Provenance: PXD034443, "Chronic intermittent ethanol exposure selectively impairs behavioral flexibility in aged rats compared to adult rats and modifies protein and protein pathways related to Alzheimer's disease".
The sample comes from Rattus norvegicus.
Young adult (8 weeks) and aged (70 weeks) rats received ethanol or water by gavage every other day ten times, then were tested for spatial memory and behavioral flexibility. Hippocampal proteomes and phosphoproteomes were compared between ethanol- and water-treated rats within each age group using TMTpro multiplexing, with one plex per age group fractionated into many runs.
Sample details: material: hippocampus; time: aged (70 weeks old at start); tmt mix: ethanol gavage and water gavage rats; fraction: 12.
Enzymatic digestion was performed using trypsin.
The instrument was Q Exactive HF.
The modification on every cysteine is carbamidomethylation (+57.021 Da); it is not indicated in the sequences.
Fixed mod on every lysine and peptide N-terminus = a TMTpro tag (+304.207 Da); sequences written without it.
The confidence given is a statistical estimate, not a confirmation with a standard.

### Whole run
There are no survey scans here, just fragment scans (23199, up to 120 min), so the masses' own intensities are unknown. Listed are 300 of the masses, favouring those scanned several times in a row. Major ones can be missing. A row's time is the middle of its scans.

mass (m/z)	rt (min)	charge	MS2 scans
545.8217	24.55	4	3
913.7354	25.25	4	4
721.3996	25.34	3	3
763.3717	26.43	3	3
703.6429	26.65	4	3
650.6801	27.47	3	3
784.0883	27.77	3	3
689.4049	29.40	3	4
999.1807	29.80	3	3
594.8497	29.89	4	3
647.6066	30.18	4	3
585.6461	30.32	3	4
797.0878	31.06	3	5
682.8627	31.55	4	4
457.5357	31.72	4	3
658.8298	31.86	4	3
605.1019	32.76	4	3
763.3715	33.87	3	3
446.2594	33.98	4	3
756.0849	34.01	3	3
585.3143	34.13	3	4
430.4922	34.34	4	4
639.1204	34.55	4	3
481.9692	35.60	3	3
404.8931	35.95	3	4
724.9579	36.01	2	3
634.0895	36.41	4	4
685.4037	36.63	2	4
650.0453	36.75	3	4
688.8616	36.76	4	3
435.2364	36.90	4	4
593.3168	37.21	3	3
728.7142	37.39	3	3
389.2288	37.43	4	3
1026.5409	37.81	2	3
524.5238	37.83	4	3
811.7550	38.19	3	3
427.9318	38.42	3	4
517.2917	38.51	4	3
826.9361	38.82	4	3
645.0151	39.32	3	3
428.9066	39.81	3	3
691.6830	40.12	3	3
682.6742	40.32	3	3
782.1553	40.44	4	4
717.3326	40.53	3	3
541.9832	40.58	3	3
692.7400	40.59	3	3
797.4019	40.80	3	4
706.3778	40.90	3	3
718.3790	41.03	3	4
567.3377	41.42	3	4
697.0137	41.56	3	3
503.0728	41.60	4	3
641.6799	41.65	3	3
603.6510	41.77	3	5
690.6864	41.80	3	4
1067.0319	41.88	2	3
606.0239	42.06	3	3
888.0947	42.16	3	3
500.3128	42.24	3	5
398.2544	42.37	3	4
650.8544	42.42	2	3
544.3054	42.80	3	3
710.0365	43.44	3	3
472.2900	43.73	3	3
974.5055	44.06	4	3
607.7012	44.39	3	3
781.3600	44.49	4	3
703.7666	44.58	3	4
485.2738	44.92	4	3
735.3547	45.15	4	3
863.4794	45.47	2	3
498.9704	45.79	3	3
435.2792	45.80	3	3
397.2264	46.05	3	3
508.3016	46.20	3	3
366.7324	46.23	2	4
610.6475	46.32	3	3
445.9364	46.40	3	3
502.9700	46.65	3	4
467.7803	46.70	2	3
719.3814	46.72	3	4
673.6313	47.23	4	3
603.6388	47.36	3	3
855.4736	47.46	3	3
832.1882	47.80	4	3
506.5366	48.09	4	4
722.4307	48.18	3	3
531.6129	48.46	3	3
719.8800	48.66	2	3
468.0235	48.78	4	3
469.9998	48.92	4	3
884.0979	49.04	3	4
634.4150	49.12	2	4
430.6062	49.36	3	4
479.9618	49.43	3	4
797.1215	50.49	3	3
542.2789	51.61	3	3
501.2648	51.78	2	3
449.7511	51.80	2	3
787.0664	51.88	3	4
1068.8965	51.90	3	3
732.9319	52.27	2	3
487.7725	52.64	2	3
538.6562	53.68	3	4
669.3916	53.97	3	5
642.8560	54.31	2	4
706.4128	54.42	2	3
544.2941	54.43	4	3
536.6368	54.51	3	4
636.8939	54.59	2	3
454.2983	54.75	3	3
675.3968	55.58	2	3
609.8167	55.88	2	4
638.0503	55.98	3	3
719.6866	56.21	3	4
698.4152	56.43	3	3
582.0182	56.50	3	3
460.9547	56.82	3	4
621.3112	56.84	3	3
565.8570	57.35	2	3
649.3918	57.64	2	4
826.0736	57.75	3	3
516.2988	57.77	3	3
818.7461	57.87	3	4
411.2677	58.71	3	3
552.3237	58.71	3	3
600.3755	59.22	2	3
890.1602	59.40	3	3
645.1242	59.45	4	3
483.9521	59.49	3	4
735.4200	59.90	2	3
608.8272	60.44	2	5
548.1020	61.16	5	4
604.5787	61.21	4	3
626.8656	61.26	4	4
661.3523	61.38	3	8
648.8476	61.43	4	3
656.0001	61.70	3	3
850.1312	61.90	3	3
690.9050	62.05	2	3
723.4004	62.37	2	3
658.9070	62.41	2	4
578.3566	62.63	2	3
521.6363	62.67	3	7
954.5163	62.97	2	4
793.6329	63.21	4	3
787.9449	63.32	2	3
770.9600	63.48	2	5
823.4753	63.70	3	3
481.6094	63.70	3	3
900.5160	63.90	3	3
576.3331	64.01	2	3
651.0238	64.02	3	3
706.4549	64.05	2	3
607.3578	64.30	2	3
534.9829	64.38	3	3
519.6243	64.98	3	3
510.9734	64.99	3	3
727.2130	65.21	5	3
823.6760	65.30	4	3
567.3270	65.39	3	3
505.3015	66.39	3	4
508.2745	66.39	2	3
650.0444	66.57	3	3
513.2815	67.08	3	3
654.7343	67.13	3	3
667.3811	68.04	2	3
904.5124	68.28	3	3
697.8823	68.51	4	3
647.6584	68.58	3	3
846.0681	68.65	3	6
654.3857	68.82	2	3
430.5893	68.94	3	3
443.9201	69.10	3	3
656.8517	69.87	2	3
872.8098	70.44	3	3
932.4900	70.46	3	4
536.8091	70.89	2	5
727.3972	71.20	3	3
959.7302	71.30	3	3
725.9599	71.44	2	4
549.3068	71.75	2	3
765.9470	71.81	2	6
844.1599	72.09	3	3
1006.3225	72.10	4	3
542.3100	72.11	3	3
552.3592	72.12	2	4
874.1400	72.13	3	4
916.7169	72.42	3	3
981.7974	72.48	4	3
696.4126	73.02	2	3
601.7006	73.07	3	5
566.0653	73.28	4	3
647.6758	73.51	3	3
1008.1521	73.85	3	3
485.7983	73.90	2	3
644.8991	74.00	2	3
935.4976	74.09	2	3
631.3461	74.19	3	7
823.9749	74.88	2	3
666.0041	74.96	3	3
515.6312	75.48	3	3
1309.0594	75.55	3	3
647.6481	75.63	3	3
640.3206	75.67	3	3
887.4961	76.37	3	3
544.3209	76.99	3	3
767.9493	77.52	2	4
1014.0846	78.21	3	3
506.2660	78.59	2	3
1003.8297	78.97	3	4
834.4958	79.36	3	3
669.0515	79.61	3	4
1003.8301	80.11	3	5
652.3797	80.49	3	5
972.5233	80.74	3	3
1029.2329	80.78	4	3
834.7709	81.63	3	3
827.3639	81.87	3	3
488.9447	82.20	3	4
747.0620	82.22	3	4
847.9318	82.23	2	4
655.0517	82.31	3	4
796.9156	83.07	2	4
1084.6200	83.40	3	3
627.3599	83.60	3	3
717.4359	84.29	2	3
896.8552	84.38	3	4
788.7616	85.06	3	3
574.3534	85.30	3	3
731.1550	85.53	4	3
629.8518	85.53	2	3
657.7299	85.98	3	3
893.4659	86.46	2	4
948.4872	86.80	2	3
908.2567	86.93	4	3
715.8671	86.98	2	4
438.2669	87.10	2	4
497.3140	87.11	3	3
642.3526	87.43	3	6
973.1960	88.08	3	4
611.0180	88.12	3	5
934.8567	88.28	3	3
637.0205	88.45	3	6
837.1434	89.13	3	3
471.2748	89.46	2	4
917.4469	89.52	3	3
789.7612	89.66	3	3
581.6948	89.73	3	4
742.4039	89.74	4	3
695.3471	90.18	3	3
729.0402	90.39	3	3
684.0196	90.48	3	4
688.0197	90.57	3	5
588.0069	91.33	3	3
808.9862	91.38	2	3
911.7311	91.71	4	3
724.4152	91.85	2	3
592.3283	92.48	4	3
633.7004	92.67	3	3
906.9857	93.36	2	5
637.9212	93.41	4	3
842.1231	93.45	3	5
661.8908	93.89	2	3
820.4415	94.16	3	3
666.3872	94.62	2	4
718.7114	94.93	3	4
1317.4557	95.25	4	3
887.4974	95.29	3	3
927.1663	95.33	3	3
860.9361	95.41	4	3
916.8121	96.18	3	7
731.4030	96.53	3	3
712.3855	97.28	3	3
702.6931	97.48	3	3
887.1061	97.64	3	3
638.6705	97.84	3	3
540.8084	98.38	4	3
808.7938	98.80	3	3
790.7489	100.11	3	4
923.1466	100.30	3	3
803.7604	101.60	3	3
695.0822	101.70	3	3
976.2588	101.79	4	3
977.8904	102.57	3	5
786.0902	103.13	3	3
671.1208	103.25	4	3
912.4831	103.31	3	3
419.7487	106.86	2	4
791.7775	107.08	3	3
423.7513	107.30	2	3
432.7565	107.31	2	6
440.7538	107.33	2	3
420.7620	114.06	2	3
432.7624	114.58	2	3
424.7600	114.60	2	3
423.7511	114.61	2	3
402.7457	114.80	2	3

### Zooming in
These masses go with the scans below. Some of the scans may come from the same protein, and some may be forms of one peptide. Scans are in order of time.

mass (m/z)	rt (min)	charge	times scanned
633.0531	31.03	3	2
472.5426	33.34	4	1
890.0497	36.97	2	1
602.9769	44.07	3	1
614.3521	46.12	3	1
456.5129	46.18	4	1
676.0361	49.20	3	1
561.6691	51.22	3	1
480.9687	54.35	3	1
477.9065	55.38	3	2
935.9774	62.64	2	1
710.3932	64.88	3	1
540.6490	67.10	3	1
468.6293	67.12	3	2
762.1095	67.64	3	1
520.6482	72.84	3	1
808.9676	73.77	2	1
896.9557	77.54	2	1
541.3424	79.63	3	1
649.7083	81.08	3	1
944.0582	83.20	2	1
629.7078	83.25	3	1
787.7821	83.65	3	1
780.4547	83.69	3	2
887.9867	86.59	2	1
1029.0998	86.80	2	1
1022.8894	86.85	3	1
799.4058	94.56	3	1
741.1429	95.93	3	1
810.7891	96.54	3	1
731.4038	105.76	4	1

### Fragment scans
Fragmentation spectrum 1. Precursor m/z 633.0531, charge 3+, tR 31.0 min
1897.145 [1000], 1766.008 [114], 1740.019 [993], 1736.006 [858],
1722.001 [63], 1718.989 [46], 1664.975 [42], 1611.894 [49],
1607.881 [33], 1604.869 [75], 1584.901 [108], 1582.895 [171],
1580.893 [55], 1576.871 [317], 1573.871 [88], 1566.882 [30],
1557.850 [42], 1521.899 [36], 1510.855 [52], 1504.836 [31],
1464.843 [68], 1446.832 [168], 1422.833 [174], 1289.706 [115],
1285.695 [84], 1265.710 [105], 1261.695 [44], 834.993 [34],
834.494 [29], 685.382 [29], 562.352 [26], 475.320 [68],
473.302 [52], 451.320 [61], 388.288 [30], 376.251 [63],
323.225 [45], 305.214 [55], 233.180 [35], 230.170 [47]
Best match: AVPAHKPDK plus a sodium ion in place of a proton (+21.982 Da), site not determined
Probability: 40%
Annotated peaks: 305.214 (whole tag) | 376.251 (b1) | 451.320 (y1) | 475.320 (b2) | 685.382 (y3) | 1422.833 (y7) | 1446.832 (b8) | 1521.899 (y8) | 1897.145 (precursor)

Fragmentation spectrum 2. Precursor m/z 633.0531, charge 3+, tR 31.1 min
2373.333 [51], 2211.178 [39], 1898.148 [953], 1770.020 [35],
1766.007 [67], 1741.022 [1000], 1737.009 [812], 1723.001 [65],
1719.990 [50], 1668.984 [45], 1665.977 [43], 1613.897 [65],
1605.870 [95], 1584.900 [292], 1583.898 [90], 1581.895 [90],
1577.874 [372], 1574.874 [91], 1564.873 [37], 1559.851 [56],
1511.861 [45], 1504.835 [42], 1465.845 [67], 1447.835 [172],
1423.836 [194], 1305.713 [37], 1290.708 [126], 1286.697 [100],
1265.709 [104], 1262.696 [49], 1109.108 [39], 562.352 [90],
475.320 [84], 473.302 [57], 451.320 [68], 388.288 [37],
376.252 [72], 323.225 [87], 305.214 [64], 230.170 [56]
Best match: AVPAHKPDK + a sodium ion in place of a proton (+21.982 Da) (site open)
Probability: 25%
Annotated peaks: 305.214 (whole tag) | 376.252 (b1) | 451.320 (y1) | 475.320 (b2)

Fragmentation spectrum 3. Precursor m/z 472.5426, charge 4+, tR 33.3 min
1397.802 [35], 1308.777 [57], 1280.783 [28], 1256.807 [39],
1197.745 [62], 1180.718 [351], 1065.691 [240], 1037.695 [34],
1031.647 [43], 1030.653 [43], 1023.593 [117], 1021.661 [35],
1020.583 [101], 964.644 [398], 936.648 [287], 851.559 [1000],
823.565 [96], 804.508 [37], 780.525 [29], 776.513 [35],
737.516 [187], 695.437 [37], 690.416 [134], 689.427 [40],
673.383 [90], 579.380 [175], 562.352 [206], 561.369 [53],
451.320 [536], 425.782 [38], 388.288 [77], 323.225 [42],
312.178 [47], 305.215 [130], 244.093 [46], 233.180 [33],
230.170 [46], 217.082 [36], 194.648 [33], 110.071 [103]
Best match: KNITDQQK
Probability: 99%
Annotated peaks: 217.082 (int. TD) | 244.093 (int. DQ) | 305.215 (whole tag) | 451.320 (y1) | 561.369 (y2-H2O) | 562.352 (y2-NH3) | 579.380 (y2) | 689.427 (y3-H2O) | 690.416 (y3-NH3) | 737.516 (b1) | 823.565 (a2) | 851.559 (b2) | 936.648 (a3) | 964.644 (b3) | 1037.695 (a4) | 1065.691 (b4) | 1180.718 (b5) | 1280.783 (a6) | 1308.777 (b6)

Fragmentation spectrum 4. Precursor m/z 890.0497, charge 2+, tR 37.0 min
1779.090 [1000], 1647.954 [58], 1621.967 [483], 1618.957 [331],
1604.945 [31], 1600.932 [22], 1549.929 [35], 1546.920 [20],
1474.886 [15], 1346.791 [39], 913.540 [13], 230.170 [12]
Best match: KELQAAGK with a sodium ion in place of a proton (+21.982 Da) (unlocalised)
Probability: 40%
Annotated peaks: 1779.090 (precursor)

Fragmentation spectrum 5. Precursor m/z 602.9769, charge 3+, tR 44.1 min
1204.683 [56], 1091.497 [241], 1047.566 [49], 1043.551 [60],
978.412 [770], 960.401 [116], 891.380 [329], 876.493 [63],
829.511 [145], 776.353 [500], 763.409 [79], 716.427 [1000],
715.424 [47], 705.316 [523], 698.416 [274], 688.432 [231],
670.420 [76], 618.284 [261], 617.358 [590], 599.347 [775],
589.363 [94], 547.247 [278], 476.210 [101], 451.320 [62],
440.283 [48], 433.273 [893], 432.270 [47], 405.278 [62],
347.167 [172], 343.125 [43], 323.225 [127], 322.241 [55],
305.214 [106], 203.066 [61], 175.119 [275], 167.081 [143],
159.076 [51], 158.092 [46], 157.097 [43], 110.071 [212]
Best match: QPSVISDASAAEGDR
Probability: 99%
Annotated peaks: 158.092 (y1-NH3) | 159.076 (int. AS) | 175.119 (y1) | 203.066 (int. SD) | 305.214 (whole tag) | 347.167 (y3) | 405.278 (a1) | 433.273 (b1) | 476.210 (y4) | 547.247 (y5) | 589.363 (a3) | 599.347 (b3-H2O) | 617.358 (b3) | 618.284 (y6) | 688.432 (a4) | 698.416 (b4-H2O) | 705.316 (y7) | 716.427 (b4) | 776.353 (y8) | 829.511 (b5) | 891.380 (y9) | 960.401 (y10-H2O) | 978.412 (y10) | 1091.497 (y11)

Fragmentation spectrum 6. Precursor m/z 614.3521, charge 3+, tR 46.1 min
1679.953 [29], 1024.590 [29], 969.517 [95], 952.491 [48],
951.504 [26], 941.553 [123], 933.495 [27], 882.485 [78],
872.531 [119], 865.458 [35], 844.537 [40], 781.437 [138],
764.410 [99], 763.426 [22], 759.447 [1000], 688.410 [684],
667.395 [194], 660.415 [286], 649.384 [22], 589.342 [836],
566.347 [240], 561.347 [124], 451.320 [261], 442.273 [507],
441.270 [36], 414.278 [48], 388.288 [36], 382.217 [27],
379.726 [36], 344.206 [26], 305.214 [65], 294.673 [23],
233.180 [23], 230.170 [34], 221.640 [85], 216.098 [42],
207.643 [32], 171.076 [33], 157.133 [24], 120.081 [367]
Best match: HFVALSTNTDK
Probability: 99%
Annotated peaks: 120.081 (immonium F) | 216.098 (int. TN) | 221.640 (b1(2+)) | 305.214 (whole tag) | 382.217 (y4-H2O(2+)) | 414.278 (a1) | 442.273 (b1) | 451.320 (y1) | 561.347 (a2) | 566.347 (y2) | 589.342 (b2) | 649.384 (y3-H2O) | 660.415 (a3) | 667.395 (y3) | 688.410 (b3) | 759.447 (b4) | 763.426 (y4-H2O) | 764.410 (y4-NH3) | 781.437 (y4) | 844.537 (a5) | 865.458 (y5-NH3) | 872.531 (b5) | 882.485 (y5) | 941.553 (b6-H2O) | 951.504 (y6-H2O) | 952.491 (y6-NH3) | 969.517 (y6)

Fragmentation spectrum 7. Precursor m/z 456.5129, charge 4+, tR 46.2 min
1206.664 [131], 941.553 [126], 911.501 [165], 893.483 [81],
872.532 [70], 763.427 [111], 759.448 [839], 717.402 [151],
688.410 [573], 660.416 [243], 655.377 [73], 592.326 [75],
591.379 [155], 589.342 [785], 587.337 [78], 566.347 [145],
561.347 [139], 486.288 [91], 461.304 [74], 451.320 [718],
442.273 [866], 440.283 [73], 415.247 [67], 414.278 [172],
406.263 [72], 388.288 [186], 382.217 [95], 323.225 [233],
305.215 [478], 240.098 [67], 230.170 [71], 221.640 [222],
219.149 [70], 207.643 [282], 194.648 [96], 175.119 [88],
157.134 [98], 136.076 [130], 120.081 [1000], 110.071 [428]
Against scan 6, the neutral mass is about 18.01 Da lighter. Shared peaks include that scan's b1, b1(2+), b2, b3, b4, b5, y1 and y2. Shifted by that mass: scan 6's y4 to 763.427.
Best match: HFVALSTNT[Dehydrated]DK
Probability: 75%
Next best: HFVALS[Dehydrated]TNTDK (5%)
Annotated peaks for the first candidate: 110.071 (immonium H) | 120.081 (immonium F) | 221.640 (b1(2+)) | 305.215 (whole tag) | 382.217 (y4(2+)) | 414.278 (a1) | 442.273 (b1) | 451.320 (y1) | 561.347 (a2) | 566.347 (y2) | 589.342 (b2) | 660.416 (a3) | 688.410 (b3) | 759.448 (b4) | 763.427 (y4) | 872.532 (b5) | 941.553 (b6-H2O)

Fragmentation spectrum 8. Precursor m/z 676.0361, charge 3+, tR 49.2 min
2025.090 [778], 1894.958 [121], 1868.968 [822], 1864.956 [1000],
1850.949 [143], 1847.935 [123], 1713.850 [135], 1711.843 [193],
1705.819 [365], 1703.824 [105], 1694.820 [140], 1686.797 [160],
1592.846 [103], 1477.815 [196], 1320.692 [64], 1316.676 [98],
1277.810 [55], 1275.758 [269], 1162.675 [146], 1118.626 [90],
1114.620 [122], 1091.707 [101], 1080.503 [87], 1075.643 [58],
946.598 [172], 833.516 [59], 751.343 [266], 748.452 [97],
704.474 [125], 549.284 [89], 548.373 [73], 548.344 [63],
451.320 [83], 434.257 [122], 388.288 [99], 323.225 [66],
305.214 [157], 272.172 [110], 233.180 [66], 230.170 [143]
Best match: EDSDLSELEKPR
Probability: 99%
Annotated peaks: 272.172 (y2) | 305.214 (whole tag) | 434.257 (b1) | 549.284 (b2) | 704.474 (y3) | 751.343 (b4) | 833.516 (y4) | 946.598 (y5) | 1075.643 (y6) | 1080.503 (b7) | 1162.675 (y7) | 1275.758 (y8) | 1477.815 (y10) | 1592.846 (y11)

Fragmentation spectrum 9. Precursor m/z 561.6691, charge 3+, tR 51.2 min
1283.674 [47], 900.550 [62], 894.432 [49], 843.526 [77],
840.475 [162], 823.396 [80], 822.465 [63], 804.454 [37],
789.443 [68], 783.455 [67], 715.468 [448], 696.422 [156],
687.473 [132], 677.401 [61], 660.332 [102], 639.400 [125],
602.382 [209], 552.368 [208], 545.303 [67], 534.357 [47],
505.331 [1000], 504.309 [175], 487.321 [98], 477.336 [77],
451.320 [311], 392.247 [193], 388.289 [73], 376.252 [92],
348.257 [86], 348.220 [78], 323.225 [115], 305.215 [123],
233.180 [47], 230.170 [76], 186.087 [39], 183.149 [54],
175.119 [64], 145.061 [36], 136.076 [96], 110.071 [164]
Best match: SLPLQGSGSTK
Probability: 99%
Annotated peaks: 145.061 (int. GS) | 186.087 (int. QG) | 305.215 (whole tag) | 392.247 (b1) | 451.320 (y1) | 477.336 (a2) | 487.321 (b2-H2O) | 505.331 (b2) | 534.357 (y2-H2O) | 552.368 (y2) | 602.382 (b3) | 639.400 (y3) | 687.473 (a4) | 696.422 (y4) | 715.468 (b4) | 783.455 (y5) | 822.465 (y6-H2O) | 840.475 (y6) | 843.526 (b5) | 900.550 (b6)

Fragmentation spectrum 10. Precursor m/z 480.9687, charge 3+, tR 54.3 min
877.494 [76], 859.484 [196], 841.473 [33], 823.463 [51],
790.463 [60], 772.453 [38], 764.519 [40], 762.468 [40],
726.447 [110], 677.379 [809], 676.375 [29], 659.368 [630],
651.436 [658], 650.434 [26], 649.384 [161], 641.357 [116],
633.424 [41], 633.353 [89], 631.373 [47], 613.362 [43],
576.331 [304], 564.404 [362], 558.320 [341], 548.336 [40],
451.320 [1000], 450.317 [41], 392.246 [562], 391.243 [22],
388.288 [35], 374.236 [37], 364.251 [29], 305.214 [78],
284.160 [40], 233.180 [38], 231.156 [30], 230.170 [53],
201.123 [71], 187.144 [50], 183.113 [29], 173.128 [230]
Best match: SPSTISLK
Probability: 99%
Annotated peaks: 173.128 (int. IS-CO) | 183.113 (int. IS-H2O) | 201.123 (int. IS) | 305.214 (whole tag) | 364.251 (a1) | 392.246 (b1) | 451.320 (y1) | 548.336 (a3) | 558.320 (b3-H2O) | 564.404 (y2) | 576.331 (b3) | 633.424 (y3-H2O) | 649.384 (a4) | 651.436 (y3) | 659.368 (b4-H2O) | 677.379 (b4) | 762.468 (a5) | 764.519 (y4) | 772.453 (b5-H2O) | 790.463 (b5) | 859.484 (b6-H2O) | 877.494 (b6)

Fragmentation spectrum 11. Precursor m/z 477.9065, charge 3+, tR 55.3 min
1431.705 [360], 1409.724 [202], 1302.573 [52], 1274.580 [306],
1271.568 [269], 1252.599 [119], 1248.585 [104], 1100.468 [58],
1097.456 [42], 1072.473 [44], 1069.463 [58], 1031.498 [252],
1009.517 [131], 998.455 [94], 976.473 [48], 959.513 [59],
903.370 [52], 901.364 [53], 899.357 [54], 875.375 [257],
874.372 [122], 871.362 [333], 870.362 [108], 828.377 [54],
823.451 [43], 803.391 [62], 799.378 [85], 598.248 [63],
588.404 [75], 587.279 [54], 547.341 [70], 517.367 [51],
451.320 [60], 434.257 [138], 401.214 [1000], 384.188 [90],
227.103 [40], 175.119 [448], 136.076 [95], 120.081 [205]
Best match: ELFEADPER with a sodium ion in place of a proton (+21.982 Da) (unlocalised)
Probability: 90%
Annotated peaks: 120.081 (immonium F) | 175.119 (y1) | 227.103 (int. PE) | 384.188 (y3-NH3) | 401.214 (y3) | 434.257 (b1) | 547.341 (b2) | 823.451 (b4) | 998.455 (y8) | 1031.498 (b6) | 1431.705 (precursor)

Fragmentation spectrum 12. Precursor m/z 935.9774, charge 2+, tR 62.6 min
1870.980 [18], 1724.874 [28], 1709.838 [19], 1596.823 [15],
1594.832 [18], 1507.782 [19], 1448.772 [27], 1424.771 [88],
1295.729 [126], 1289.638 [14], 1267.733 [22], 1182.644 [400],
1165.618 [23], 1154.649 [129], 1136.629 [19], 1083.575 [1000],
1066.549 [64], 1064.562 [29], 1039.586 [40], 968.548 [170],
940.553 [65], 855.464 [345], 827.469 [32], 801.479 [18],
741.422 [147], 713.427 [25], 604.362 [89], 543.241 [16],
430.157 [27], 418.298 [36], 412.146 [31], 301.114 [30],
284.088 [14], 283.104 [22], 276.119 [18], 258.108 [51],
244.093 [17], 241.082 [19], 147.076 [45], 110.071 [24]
Best match: LGEHNIDVLEGNEQ
Probability: 99%
Annotated peaks: 110.071 (immonium H) | 147.076 (y1) | 244.093 (int. NE) | 258.108 (y2-H2O) | 276.119 (y2) | 283.104 (int. EGN-H2O) | 301.114 (int. EGN) | 418.298 (b1) | 430.157 (y4-NH3) | 604.362 (b3) | 713.427 (a4) | 741.422 (b4) | 827.469 (a5) | 855.464 (b5) | 940.553 (a6) | 968.548 (b6) | 1066.549 (b7-NH3) | 1083.575 (b7) | 1154.649 (a8) | 1165.618 (b8-NH3) | 1182.644 (b8) | 1267.733 (a9) | 1295.729 (b9) | 1424.771 (b10) | 1724.874 (b13)

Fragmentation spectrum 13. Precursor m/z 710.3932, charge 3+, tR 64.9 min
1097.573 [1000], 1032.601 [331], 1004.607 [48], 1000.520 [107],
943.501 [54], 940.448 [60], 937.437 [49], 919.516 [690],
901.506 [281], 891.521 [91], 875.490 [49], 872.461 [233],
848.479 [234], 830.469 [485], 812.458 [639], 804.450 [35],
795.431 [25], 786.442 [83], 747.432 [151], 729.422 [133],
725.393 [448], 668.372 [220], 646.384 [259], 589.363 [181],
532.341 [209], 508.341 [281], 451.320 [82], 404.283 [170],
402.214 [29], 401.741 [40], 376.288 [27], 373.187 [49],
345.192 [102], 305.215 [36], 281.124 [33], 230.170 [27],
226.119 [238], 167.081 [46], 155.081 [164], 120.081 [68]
Best match: VQGGTTAIPGAFGCGK
Probability: 99%
Annotated peaks: 120.081 (immonium F) | 155.081 (int. PG) | 226.119 (int. PGA) | 305.215 (whole tag) | 373.187 (int. PGAF) | 376.288 (a1) | 404.283 (b1) | 451.320 (y1) | 508.341 (y2) | 532.341 (b2) | 589.363 (b3) | 646.384 (b4) | 668.372 (y3) | 725.393 (y4) | 729.422 (b5-H2O) | 747.432 (b5) | 830.469 (b6-H2O) | 848.479 (b6) | 872.461 (y5) | 891.521 (a7) | 901.506 (b7-H2O) | 919.516 (b7) | 943.501 (y6) | 1000.520 (y7) | 1004.607 (a8) | 1032.601 (b8) | 1097.573 (y8)

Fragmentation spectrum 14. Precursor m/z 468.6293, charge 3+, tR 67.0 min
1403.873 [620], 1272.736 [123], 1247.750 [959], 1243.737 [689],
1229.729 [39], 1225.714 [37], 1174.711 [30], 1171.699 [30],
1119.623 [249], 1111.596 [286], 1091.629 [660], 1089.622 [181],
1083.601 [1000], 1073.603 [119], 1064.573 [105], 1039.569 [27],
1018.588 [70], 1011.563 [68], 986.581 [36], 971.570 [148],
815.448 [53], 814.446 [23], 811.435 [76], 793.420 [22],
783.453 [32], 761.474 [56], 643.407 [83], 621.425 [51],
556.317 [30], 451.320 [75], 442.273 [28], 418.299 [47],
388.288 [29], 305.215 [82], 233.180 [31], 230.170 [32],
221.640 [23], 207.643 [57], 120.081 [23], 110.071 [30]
Best match: unidentified

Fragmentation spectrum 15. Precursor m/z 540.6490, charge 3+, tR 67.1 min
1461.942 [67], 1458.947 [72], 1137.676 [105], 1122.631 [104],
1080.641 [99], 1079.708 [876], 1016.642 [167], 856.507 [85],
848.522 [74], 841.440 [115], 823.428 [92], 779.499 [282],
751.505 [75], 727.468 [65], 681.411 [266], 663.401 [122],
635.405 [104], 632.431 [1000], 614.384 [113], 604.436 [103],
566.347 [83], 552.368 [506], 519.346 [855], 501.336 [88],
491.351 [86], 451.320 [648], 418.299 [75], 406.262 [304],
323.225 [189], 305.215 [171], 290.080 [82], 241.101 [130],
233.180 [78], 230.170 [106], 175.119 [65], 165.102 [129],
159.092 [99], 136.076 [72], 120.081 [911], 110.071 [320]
Best match: TIIFCETK
Probability: 99%
Annotated peaks: 120.081 (immonium F) | 290.080 (int. CE) | 305.215 (whole tag) | 406.262 (b1) | 451.320 (y1) | 491.351 (a2) | 501.336 (b2-H2O) | 519.346 (b2) | 552.368 (y2) | 604.436 (a3) | 632.431 (b3) | 663.401 (y3-H2O) | 681.411 (y3) | 751.505 (a4) | 779.499 (b4) | 823.428 (y4-H2O) | 841.440 (y4)

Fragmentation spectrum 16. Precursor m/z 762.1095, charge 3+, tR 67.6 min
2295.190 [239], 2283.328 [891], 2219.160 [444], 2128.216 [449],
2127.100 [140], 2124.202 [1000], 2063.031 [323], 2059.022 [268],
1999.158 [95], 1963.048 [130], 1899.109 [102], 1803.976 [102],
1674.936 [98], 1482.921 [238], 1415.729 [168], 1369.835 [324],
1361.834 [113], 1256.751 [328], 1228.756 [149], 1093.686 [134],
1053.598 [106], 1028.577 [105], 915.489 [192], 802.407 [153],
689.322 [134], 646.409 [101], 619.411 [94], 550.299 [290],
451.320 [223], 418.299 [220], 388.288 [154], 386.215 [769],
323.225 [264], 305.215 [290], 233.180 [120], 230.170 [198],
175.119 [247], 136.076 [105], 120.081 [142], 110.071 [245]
Best match: LKENYILLSTDGPGR
Probability: 99%
Annotated peaks: 136.076 (immonium Y) | 175.119 (y1) | 305.215 (whole tag) | 386.215 (y4) | 418.299 (b1) | 689.322 (y7) | 802.407 (y8) | 915.489 (y9) | 1028.577 (y10) | 1093.686 (b4) | 1228.756 (a5) | 1256.751 (b5) | 1369.835 (b6) | 1482.921 (b7) | 1899.109 (b11)

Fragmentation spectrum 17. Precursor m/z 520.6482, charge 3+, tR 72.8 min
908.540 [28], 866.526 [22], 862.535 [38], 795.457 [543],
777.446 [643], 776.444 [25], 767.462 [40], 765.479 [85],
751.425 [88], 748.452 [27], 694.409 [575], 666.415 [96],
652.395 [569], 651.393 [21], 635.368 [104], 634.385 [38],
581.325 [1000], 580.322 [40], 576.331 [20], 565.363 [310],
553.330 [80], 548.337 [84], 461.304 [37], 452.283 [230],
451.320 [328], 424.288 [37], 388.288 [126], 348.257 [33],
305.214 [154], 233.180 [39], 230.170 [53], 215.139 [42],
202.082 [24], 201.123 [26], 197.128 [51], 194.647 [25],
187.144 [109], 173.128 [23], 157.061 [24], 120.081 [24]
Best match: FEITLSNK
Probability: 99%
Annotated peaks: 120.081 (immonium F) | 173.128 (int. LS-CO) | 187.144 (int. IT-CO) | 197.128 (int. IT-H2O) | 201.123 (int. LS) | 202.082 (int. SN) | 215.139 (int. IT) | 305.214 (whole tag) | 424.288 (a1) | 451.320 (y1) | 452.283 (b1) | 548.337 (y2-NH3) | 553.330 (a2) | 565.363 (y2) | 581.325 (b2) | 634.385 (y3-H2O) | 635.368 (y3-NH3) | 652.395 (y3) | 666.415 (a3) | 694.409 (b3) | 748.452 (y4-NH3) | 765.479 (y4) | 767.462 (a4) | 777.446 (b4-H2O) | 795.457 (b4) | 866.526 (y5) | 908.540 (b5)

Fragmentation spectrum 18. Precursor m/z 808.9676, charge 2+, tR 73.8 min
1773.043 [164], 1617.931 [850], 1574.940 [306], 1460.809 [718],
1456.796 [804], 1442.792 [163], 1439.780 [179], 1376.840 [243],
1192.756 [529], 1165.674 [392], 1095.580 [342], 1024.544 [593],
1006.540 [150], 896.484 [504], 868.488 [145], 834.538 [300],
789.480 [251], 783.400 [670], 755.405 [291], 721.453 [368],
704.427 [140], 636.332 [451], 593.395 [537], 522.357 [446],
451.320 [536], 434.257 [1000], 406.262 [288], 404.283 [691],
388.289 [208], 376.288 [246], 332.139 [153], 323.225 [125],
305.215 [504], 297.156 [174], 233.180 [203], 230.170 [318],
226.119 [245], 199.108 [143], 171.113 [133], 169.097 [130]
Best match: EW[Oxidation]FLQAAK
Probability: 90%
Annotated peaks: 305.215 (whole tag) | 406.262 (a1) | 434.257 (b1) | 451.320 (y1) | 522.357 (y2) | 593.395 (y3) | 636.332 (b2) | 704.427 (y4-NH3) | 721.453 (y4) | 755.405 (a3) | 783.400 (b3) | 834.538 (y5) | 868.488 (a4) | 896.484 (b4) | 1006.540 (b5-H2O) | 1024.544 (b5) | 1095.580 (b6)

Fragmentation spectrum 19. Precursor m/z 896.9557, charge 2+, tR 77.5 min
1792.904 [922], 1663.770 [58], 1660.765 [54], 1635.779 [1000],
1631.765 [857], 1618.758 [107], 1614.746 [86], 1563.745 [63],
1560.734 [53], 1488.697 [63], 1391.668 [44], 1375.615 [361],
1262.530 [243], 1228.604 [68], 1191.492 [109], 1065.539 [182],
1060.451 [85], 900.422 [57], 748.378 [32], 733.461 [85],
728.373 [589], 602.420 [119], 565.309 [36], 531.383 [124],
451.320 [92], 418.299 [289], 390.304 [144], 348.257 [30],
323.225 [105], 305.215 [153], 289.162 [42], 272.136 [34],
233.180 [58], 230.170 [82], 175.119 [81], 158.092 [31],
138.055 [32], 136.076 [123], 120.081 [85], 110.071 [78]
Best match: IIAMCGDYYIGGR
Probability: 99%
Annotated peaks: 136.076 (immonium Y) | 158.092 (y1-NH3) | 175.119 (y1) | 272.136 (y3-NH3) | 289.162 (y3) | 305.215 (whole tag) | 390.304 (a1) | 418.299 (b1) | 531.383 (b2) | 565.309 (y5) | 602.420 (b3) | 728.373 (y6) | 733.461 (b4) | 900.422 (y8) | 1060.451 (y9) | 1065.539 (b7) | 1191.492 (y10) | 1228.604 (b8) | 1262.530 (y11) | 1375.615 (y12) | 1391.668 (b9) | 1792.904 (precursor)

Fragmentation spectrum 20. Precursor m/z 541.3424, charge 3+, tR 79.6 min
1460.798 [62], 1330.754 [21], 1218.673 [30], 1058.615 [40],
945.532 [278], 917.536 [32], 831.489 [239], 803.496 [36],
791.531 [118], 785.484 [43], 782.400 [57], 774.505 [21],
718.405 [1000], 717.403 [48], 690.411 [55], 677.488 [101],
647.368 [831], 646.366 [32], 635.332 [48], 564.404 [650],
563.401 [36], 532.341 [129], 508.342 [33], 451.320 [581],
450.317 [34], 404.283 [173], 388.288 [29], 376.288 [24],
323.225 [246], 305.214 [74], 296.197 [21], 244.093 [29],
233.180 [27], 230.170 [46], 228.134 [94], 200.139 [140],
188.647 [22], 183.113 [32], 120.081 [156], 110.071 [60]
Best match: VQDAINILK
Probability: 99%
Annotated peaks: 200.139 (int. IN-CO) | 228.134 (int. IN) | 244.093 (int. QD) | 305.214 (whole tag) | 376.288 (a1) | 404.283 (b1) | 451.320 (y1) | 532.341 (b2) | 564.404 (y2) | 647.368 (b3) | 677.488 (y3) | 690.411 (a4) | 718.405 (b4) | 774.505 (y4-NH3) | 791.531 (y4) | 803.496 (a5) | 831.489 (b5) | 917.536 (a6) | 945.532 (b6) | 1058.615 (b7)

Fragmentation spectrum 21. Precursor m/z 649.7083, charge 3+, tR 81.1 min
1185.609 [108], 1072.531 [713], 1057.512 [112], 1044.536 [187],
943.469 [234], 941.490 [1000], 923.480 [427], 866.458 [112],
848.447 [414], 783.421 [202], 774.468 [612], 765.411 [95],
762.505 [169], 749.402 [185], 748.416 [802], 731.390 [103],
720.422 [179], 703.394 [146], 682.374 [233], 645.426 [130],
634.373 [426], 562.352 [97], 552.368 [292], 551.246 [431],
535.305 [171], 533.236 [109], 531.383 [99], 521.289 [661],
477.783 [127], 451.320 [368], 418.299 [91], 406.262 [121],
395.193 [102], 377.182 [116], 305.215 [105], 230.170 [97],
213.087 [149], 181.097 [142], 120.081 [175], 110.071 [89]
Best match: TEFTTGMILPTK
Probability: 99%
Annotated peaks: 120.081 (immonium F) | 305.215 (whole tag) | 406.262 (b1) | 451.320 (y1) | 535.305 (b2) | 552.368 (y2) | 682.374 (b3) | 762.505 (y4) | 765.411 (b4-H2O) | 783.421 (b4) | 866.458 (b5-H2O) | 923.480 (b6-H2O) | 941.490 (b6) | 1044.536 (a7) | 1072.531 (b7) | 1185.609 (b8)

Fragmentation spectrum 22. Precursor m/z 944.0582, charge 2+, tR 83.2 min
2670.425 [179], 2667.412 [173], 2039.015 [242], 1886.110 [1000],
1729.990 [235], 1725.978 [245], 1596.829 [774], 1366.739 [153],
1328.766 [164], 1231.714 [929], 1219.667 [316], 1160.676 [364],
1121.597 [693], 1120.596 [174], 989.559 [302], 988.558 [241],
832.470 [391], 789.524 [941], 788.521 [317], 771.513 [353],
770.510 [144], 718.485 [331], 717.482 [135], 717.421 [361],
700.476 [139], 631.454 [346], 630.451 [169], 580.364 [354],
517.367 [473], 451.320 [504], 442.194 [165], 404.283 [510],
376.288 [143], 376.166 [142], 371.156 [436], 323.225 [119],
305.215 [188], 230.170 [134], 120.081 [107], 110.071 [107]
Best match: PSSVYGLDLSIK
Probability: 55%
Annotated peaks: 305.215 (whole tag) | 451.320 (y1)

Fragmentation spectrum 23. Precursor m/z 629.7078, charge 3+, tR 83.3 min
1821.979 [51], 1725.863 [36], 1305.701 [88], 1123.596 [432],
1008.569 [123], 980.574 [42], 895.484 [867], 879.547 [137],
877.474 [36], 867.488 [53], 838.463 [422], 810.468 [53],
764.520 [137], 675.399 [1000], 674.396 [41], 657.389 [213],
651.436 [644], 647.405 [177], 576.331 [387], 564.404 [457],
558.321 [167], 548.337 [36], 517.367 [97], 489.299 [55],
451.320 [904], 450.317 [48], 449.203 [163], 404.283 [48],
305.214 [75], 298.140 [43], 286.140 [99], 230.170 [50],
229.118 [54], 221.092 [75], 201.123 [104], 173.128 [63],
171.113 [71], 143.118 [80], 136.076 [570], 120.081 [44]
Best match: PSSVYGLDLSIK
Probability: 99%
Annotated peaks: 136.076 (immonium Y) | 143.118 (int. GL-CO) | 171.113 (int. GL) | 173.128 (int. LS-CO) | 201.123 (int. LS) | 221.092 (int. YG) | 229.118 (int. LD) | 286.140 (int. GLD) | 305.214 (whole tag) | 449.203 (int. YGLD) | 451.320 (y1) | 489.299 (b2) | 548.337 (a3) | 558.321 (b3-H2O) | 564.404 (y2) | 576.331 (b3) | 647.405 (a4) | 651.436 (y3) | 657.389 (b4-H2O) | 675.399 (b4) | 764.520 (y4) | 810.468 (a5) | 838.463 (b5) | 867.488 (a6) | 877.474 (b6-H2O) | 879.547 (y5) | 895.484 (b6) | 980.574 (a7) | 1008.569 (b7) | 1123.596 (b8) | 1305.701 (b10-H2O)

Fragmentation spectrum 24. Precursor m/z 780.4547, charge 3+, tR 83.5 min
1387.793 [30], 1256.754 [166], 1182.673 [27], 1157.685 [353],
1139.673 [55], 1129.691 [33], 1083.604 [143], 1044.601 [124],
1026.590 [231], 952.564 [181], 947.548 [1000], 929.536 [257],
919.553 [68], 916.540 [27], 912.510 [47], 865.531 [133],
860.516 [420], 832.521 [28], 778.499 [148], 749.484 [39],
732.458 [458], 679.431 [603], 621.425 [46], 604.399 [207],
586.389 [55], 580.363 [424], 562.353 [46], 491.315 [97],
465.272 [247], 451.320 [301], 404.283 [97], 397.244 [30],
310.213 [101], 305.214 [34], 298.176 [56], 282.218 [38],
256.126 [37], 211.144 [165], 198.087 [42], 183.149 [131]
Best match: VSLQQSPLVMSSVVEK
Probability: 99%
Annotated peaks: 183.149 (int. PL-CO) | 211.144 (int. PL) | 298.176 (int. SPL) | 305.214 (whole tag) | 310.213 (int. PLV) | 397.244 (int. SPLV) | 404.283 (b1) | 451.320 (y1) | 491.315 (b2) | 562.353 (y2-H2O) | 580.363 (y2) | 586.389 (b3-H2O) | 604.399 (b3) | 679.431 (y3) | 732.458 (b4) | 778.499 (y4) | 832.521 (a5) | 860.516 (b5) | 865.531 (y5) | 919.553 (a6) | 929.536 (b6-H2O) | 947.548 (b6) | 952.564 (y6) | 1026.590 (b7-H2O) | 1044.601 (b7) | 1083.604 (y7) | 1129.691 (a8) | 1139.673 (b8-H2O) | 1157.685 (b8) | 1182.673 (y8) | 1256.754 (b9) | 1387.793 (b10)

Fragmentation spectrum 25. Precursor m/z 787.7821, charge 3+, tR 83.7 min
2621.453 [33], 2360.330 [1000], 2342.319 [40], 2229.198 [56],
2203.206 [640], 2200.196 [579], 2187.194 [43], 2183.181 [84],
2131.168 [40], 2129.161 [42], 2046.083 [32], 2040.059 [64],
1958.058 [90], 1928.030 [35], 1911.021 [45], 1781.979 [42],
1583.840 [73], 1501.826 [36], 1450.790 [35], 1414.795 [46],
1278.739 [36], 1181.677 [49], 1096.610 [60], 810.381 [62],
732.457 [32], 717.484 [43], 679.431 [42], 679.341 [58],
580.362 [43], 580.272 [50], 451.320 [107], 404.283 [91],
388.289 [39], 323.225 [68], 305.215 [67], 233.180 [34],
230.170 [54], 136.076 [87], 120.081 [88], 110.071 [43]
Best match: unassigned

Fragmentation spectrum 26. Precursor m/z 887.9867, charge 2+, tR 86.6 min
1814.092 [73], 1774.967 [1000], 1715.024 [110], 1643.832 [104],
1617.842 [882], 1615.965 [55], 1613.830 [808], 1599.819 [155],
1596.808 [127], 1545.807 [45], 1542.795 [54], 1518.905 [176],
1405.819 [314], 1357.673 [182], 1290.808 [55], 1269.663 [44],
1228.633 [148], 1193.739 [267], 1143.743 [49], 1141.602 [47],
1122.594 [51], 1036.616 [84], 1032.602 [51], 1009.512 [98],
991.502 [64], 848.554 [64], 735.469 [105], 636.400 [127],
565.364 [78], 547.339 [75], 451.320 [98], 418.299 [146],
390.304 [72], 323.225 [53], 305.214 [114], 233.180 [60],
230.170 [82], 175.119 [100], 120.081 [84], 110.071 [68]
Best match: IESSSNSLFLAFR
Probability: 99%
Annotated peaks: 120.081 (immonium F) | 175.119 (y1) | 305.214 (whole tag) | 390.304 (a1) | 418.299 (b1) | 547.339 (b2) | 991.502 (b7-H2O) | 1009.512 (b7) | 1122.594 (b8) | 1141.602 (y10) | 1228.633 (y11) | 1269.663 (b9) | 1357.673 (y12) | 1774.967 (precursor)

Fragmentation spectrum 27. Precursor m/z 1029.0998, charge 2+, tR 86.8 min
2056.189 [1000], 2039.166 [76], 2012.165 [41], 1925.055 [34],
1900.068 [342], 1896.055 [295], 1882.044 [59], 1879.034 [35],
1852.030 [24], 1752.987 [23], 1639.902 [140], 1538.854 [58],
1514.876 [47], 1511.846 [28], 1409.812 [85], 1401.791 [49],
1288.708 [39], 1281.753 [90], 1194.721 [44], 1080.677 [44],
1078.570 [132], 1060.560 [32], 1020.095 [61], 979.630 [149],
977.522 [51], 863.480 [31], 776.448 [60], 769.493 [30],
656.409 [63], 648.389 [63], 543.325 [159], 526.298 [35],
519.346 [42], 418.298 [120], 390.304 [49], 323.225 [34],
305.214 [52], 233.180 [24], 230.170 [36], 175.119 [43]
Best match: LTEQSNTPLLLPLSAR
Probability: 99%
Annotated peaks: 175.119 (y1) | 305.214 (whole tag) | 390.304 (a1) | 418.298 (b1) | 519.346 (b2) | 526.298 (y5-NH3) | 543.325 (y5) | 648.389 (b3) | 656.409 (y6) | 769.493 (y7) | 776.448 (b4) | 863.480 (b5) | 977.522 (b6) | 979.630 (y9) | 1020.095 (precursor-H2O(2+)) | 1060.560 (b7-H2O) | 1078.570 (b7) | 1080.677 (y10) | 1194.721 (y11) | 1281.753 (y12) | 1288.708 (b9) | 1401.791 (b10) | 1409.812 (y13) | 1514.876 (b11) | 1538.854 (y14) | 1639.902 (y15)

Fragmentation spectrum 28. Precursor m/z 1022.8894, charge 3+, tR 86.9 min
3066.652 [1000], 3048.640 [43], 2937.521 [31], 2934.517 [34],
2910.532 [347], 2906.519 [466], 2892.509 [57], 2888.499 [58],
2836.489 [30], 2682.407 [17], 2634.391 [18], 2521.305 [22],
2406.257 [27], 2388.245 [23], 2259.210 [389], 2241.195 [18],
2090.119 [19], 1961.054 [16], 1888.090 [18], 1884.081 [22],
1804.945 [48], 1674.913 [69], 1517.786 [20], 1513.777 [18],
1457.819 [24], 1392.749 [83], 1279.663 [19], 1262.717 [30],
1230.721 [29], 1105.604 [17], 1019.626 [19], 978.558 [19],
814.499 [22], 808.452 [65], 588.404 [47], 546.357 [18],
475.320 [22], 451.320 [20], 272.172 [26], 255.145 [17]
Best match: GAIFDGIQRPLSDISSQTQSIYIPR
Probability: 99%
Annotated peaks: 255.145 (y2-NH3) | 272.172 (y2) | 546.357 (b3) | 808.452 (b5) | 978.558 (b7) | 1105.604 (y9) | 1262.717 (b9) | 1279.663 (y11) | 1392.749 (y12) | 1674.913 (b13) | 1804.945 (y16) | 1961.054 (y17) | 2090.119 (b17) | 2241.195 (y20-H2O) | 2259.210 (y20) | 2388.245 (b20-H2O) | 2406.257 (b20) | 2521.305 (y22) | 2634.391 (y23) | 2682.407 (b22) | 3066.652 (precursor)

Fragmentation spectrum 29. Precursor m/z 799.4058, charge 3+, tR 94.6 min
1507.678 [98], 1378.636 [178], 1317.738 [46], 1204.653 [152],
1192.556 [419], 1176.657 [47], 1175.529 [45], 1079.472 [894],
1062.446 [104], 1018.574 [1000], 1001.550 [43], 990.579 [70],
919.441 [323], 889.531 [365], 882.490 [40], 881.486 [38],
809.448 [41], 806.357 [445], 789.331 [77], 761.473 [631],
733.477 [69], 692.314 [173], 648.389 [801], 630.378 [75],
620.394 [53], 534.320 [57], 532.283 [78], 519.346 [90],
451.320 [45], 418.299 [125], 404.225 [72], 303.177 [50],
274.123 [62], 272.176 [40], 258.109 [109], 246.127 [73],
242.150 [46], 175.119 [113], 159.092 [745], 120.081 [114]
Best match: LTEIQEWLCLNCQTQR
Probability: 99%
Annotated peaks: 159.092 (immonium W) | 175.119 (y1) | 242.150 (int. IQ) | 246.127 (int. LC-CO) | 258.109 (int. QE) | 274.123 (int. LC) | 303.177 (y2) | 404.225 (y3) | 418.299 (b1) | 519.346 (b2) | 532.283 (y4) | 620.394 (a3) | 630.378 (b3-H2O) | 648.389 (b3) | 692.314 (y5) | 733.477 (a4) | 761.473 (b4) | 789.331 (y6-NH3) | 806.357 (y6) | 889.531 (b5) | 919.441 (y7) | 990.579 (a6) | 1001.550 (b6-NH3) | 1018.574 (b6) | 1062.446 (y8-NH3) | 1079.472 (y8) | 1175.529 (y9-NH3) | 1176.657 (a7) | 1192.556 (y9) | 1204.653 (b7) | 1317.738 (b8) | 1378.636 (y10) | 1507.678 (y11)

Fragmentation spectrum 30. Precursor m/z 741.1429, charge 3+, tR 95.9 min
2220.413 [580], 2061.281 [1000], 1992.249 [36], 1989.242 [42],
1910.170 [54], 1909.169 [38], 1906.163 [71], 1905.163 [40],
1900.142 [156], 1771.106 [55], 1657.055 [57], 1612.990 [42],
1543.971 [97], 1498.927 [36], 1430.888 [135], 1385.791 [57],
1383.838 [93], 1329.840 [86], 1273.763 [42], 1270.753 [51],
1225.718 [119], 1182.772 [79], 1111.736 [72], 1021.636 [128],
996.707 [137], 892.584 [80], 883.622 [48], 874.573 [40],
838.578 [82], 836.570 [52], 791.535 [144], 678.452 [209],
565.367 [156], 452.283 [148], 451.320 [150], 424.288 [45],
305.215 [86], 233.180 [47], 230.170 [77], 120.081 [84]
Best match: FLLLTFADLKK
Probability: 99%
Annotated peaks: 120.081 (immonium F) | 305.215 (whole tag) | 424.288 (a1) | 451.320 (y1) | 452.283 (b1) | 565.367 (b2) | 678.452 (b3) | 791.535 (b4) | 874.573 (b5-H2O) | 883.622 (y2) | 892.584 (b5) | 996.707 (y3) | 1021.636 (b6-H2O) | 1111.736 (y4) | 1182.772 (y5) | 1225.718 (b8) | 1329.840 (y6) | 1430.888 (y7) | 1543.971 (y8) | 1657.055 (y9) | 1771.106 (b10)

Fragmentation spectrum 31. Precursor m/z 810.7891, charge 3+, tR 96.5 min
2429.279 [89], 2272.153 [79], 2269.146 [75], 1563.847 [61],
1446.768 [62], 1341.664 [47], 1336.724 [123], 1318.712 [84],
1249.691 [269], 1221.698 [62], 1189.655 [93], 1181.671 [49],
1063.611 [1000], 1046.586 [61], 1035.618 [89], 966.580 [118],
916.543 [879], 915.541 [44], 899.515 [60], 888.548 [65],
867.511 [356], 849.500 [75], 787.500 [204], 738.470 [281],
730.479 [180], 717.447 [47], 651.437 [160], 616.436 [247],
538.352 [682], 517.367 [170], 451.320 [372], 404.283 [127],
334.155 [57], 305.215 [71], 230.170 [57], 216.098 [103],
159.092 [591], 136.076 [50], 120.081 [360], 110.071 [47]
Best match: VLVNGEFWSQVESLSK
Probability: 99%
Annotated peaks: 120.081 (immonium F) | 159.092 (immonium W) | 216.098 (int. SQ) | 305.215 (whole tag) | 334.155 (int. FW) | 404.283 (b1) | 451.320 (y1) | 517.367 (b2) | 538.352 (y2) | 616.436 (b3) | 651.437 (y3) | 730.479 (b4) | 738.470 (y4) | 787.500 (b5) | 849.500 (y5-H2O) | 867.511 (y5) | 888.548 (a6) | 899.515 (b6-NH3) | 916.543 (b6) | 966.580 (y6) | 1035.618 (a7) | 1046.586 (b7-NH3) | 1063.611 (b7) | 1181.671 (y8) | 1221.698 (a8) | 1249.691 (b8) | 1318.712 (b9-H2O) | 1336.724 (b9) | 1446.768 (b10-H2O) | 1563.847 (b11)

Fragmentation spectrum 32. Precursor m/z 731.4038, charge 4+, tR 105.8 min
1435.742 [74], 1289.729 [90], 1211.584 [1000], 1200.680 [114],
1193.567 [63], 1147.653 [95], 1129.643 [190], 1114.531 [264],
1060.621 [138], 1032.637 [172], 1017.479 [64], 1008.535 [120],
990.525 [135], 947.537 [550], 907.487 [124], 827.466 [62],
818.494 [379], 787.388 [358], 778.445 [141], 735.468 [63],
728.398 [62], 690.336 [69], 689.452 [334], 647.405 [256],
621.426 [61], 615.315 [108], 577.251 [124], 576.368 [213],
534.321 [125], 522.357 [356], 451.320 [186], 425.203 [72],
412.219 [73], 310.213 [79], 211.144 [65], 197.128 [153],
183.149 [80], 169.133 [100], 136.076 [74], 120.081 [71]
Best match: ASILEEISAALPVLPPTEPLGGCQR
Probability: 99%
Annotated peaks: 169.133 (int. PV-CO) | 183.149 (int. LP-CO) | 197.128 (int. PV) | 211.144 (int. LP) | 310.213 (int. LPV) | 425.203 (int. PPTE) | 576.368 (b3) | 577.251 (y5) | 689.452 (b4) | 690.336 (y6) | 787.388 (y7) | 818.494 (b5) | 947.537 (b6) | 1017.479 (y9) | 1060.621 (b7) | 1114.531 (y10) | 1129.643 (b8-H2O) | 1147.653 (b8) | 1193.567 (y11-H2O) | 1200.680 (b9-H2O) | 1211.584 (y11) | 1289.729 (b10)

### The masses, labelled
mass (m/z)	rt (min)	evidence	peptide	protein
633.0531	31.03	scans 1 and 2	AVPAHKPDK + a sodium ion in place of a proton (+21.982 Da) (site open) (only a guess)	Pclo, if the peptide is right
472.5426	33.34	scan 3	KNITDQQK	Pclo
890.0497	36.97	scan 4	KELQAAGK with a sodium ion in place of a proton (+21.982 Da); the site is not settled (only a guess)	Gpi, if the peptide is right
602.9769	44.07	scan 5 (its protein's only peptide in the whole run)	QPSVISDASAAEGDR	Kazn (rests on one peptide)
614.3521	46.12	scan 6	HFVALSTNTDK	Gpi
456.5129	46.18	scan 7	HFVALSTNT[Dehydrated]DK (site uncertain)	Gpi
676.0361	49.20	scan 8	EDSDLSELEKPR	a variant or close relative of Pds5b
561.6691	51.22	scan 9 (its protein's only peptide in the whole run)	SLPLQGSGSTK	Akap9 (rests on one peptide)
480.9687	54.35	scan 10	SPSTISLK	Pclo
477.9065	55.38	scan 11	ELFEADPER + a sodium ion in place of a proton (+21.982 Da) (site open)	Gpi
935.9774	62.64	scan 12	LGEHNIDVLEGNEQ	Trypsin (P00761) of Sus scrofa, a contaminant
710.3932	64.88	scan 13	VQGGTTAIPGAFGCGK	Atp6v1a
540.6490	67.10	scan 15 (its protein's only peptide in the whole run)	TIIFCETK	Ddx21 (rests on one peptide)
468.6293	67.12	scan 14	no label	-
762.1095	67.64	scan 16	LKENYILLSTDGPGR	Phykpl
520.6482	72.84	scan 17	FEITLSNK	Rasa1
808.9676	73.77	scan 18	EW[Oxidation]FLQAAK	Gpi
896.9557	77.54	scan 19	IIAMCGDYYIGGR	Rasa1
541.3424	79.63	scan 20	VQDAINILK	Lrpprc
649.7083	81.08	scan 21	TEFTTGMILPTK	Ahsa2
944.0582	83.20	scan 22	PSSVYGLDLSIK (uncertain)	Pclo, if the peptide is right
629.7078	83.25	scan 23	PSSVYGLDLSIK	Pclo
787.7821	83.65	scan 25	no label	-
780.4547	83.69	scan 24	VSLQQSPLVMSSVVEK	Pclo
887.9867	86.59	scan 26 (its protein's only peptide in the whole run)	IESSSNSLFLAFR	Csmd2 (rests on one peptide)
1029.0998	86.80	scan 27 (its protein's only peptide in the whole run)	LTEQSNTPLLLPLSAR	Map3k20 (rests on one peptide)
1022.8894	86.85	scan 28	GAIFDGIQRPLSDISSQTQSIYIPR	Atp6v1a
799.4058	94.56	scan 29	LTEIQEWLCLNCQTQR	Pclo
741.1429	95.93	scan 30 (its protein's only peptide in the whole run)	FLLLTFADLKK	Atg7 (rests on one peptide)
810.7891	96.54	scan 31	VLVNGEFWSQVESLSK	Mprip
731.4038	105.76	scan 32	ASILEEISAALPVLPPTEPLGGCQR	Mprip

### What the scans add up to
- Scans 3, 10, 23, 24 and 29: 5 peptides of Protein piccolo (Pclo, Q9JKS6). These scans cover residues 125-132, 1049-1064, 4193-4200, 4241-4252 and 4576-4591 of its 5085 residues. Scans 1, 2 and 22 may belong here too.
- Scans 6, 7, 11 and 18: 3 peptides of Glucose-6-phosphate isomerase (Gpi, Q6P6V0). These scans cover residues 28-36, 227-234 and 242-252 of its 558 residues. Scan 4 may belong here too.
- Scans 13 and 28: 2 peptides of V-type proton ATPase catalytic subunit A (Atp6v1a, A0A1W2Q641). These scans cover residues 142-166 and 287-302 of its 663 residues.
- Scans 17 and 19: 2 peptides of Ras GTPase-activating protein 1 (Rasa1, P50904). These scans cover residues 223-235 and 645-652 of its 1038 residues.
- Scans 31 and 32: 2 peptides of Myosin phosphatase Rho interacting protein (Mprip, A0A0G2JUR5). These scans cover residues 1624-1639 and 1791-1815 of its 2428 residues.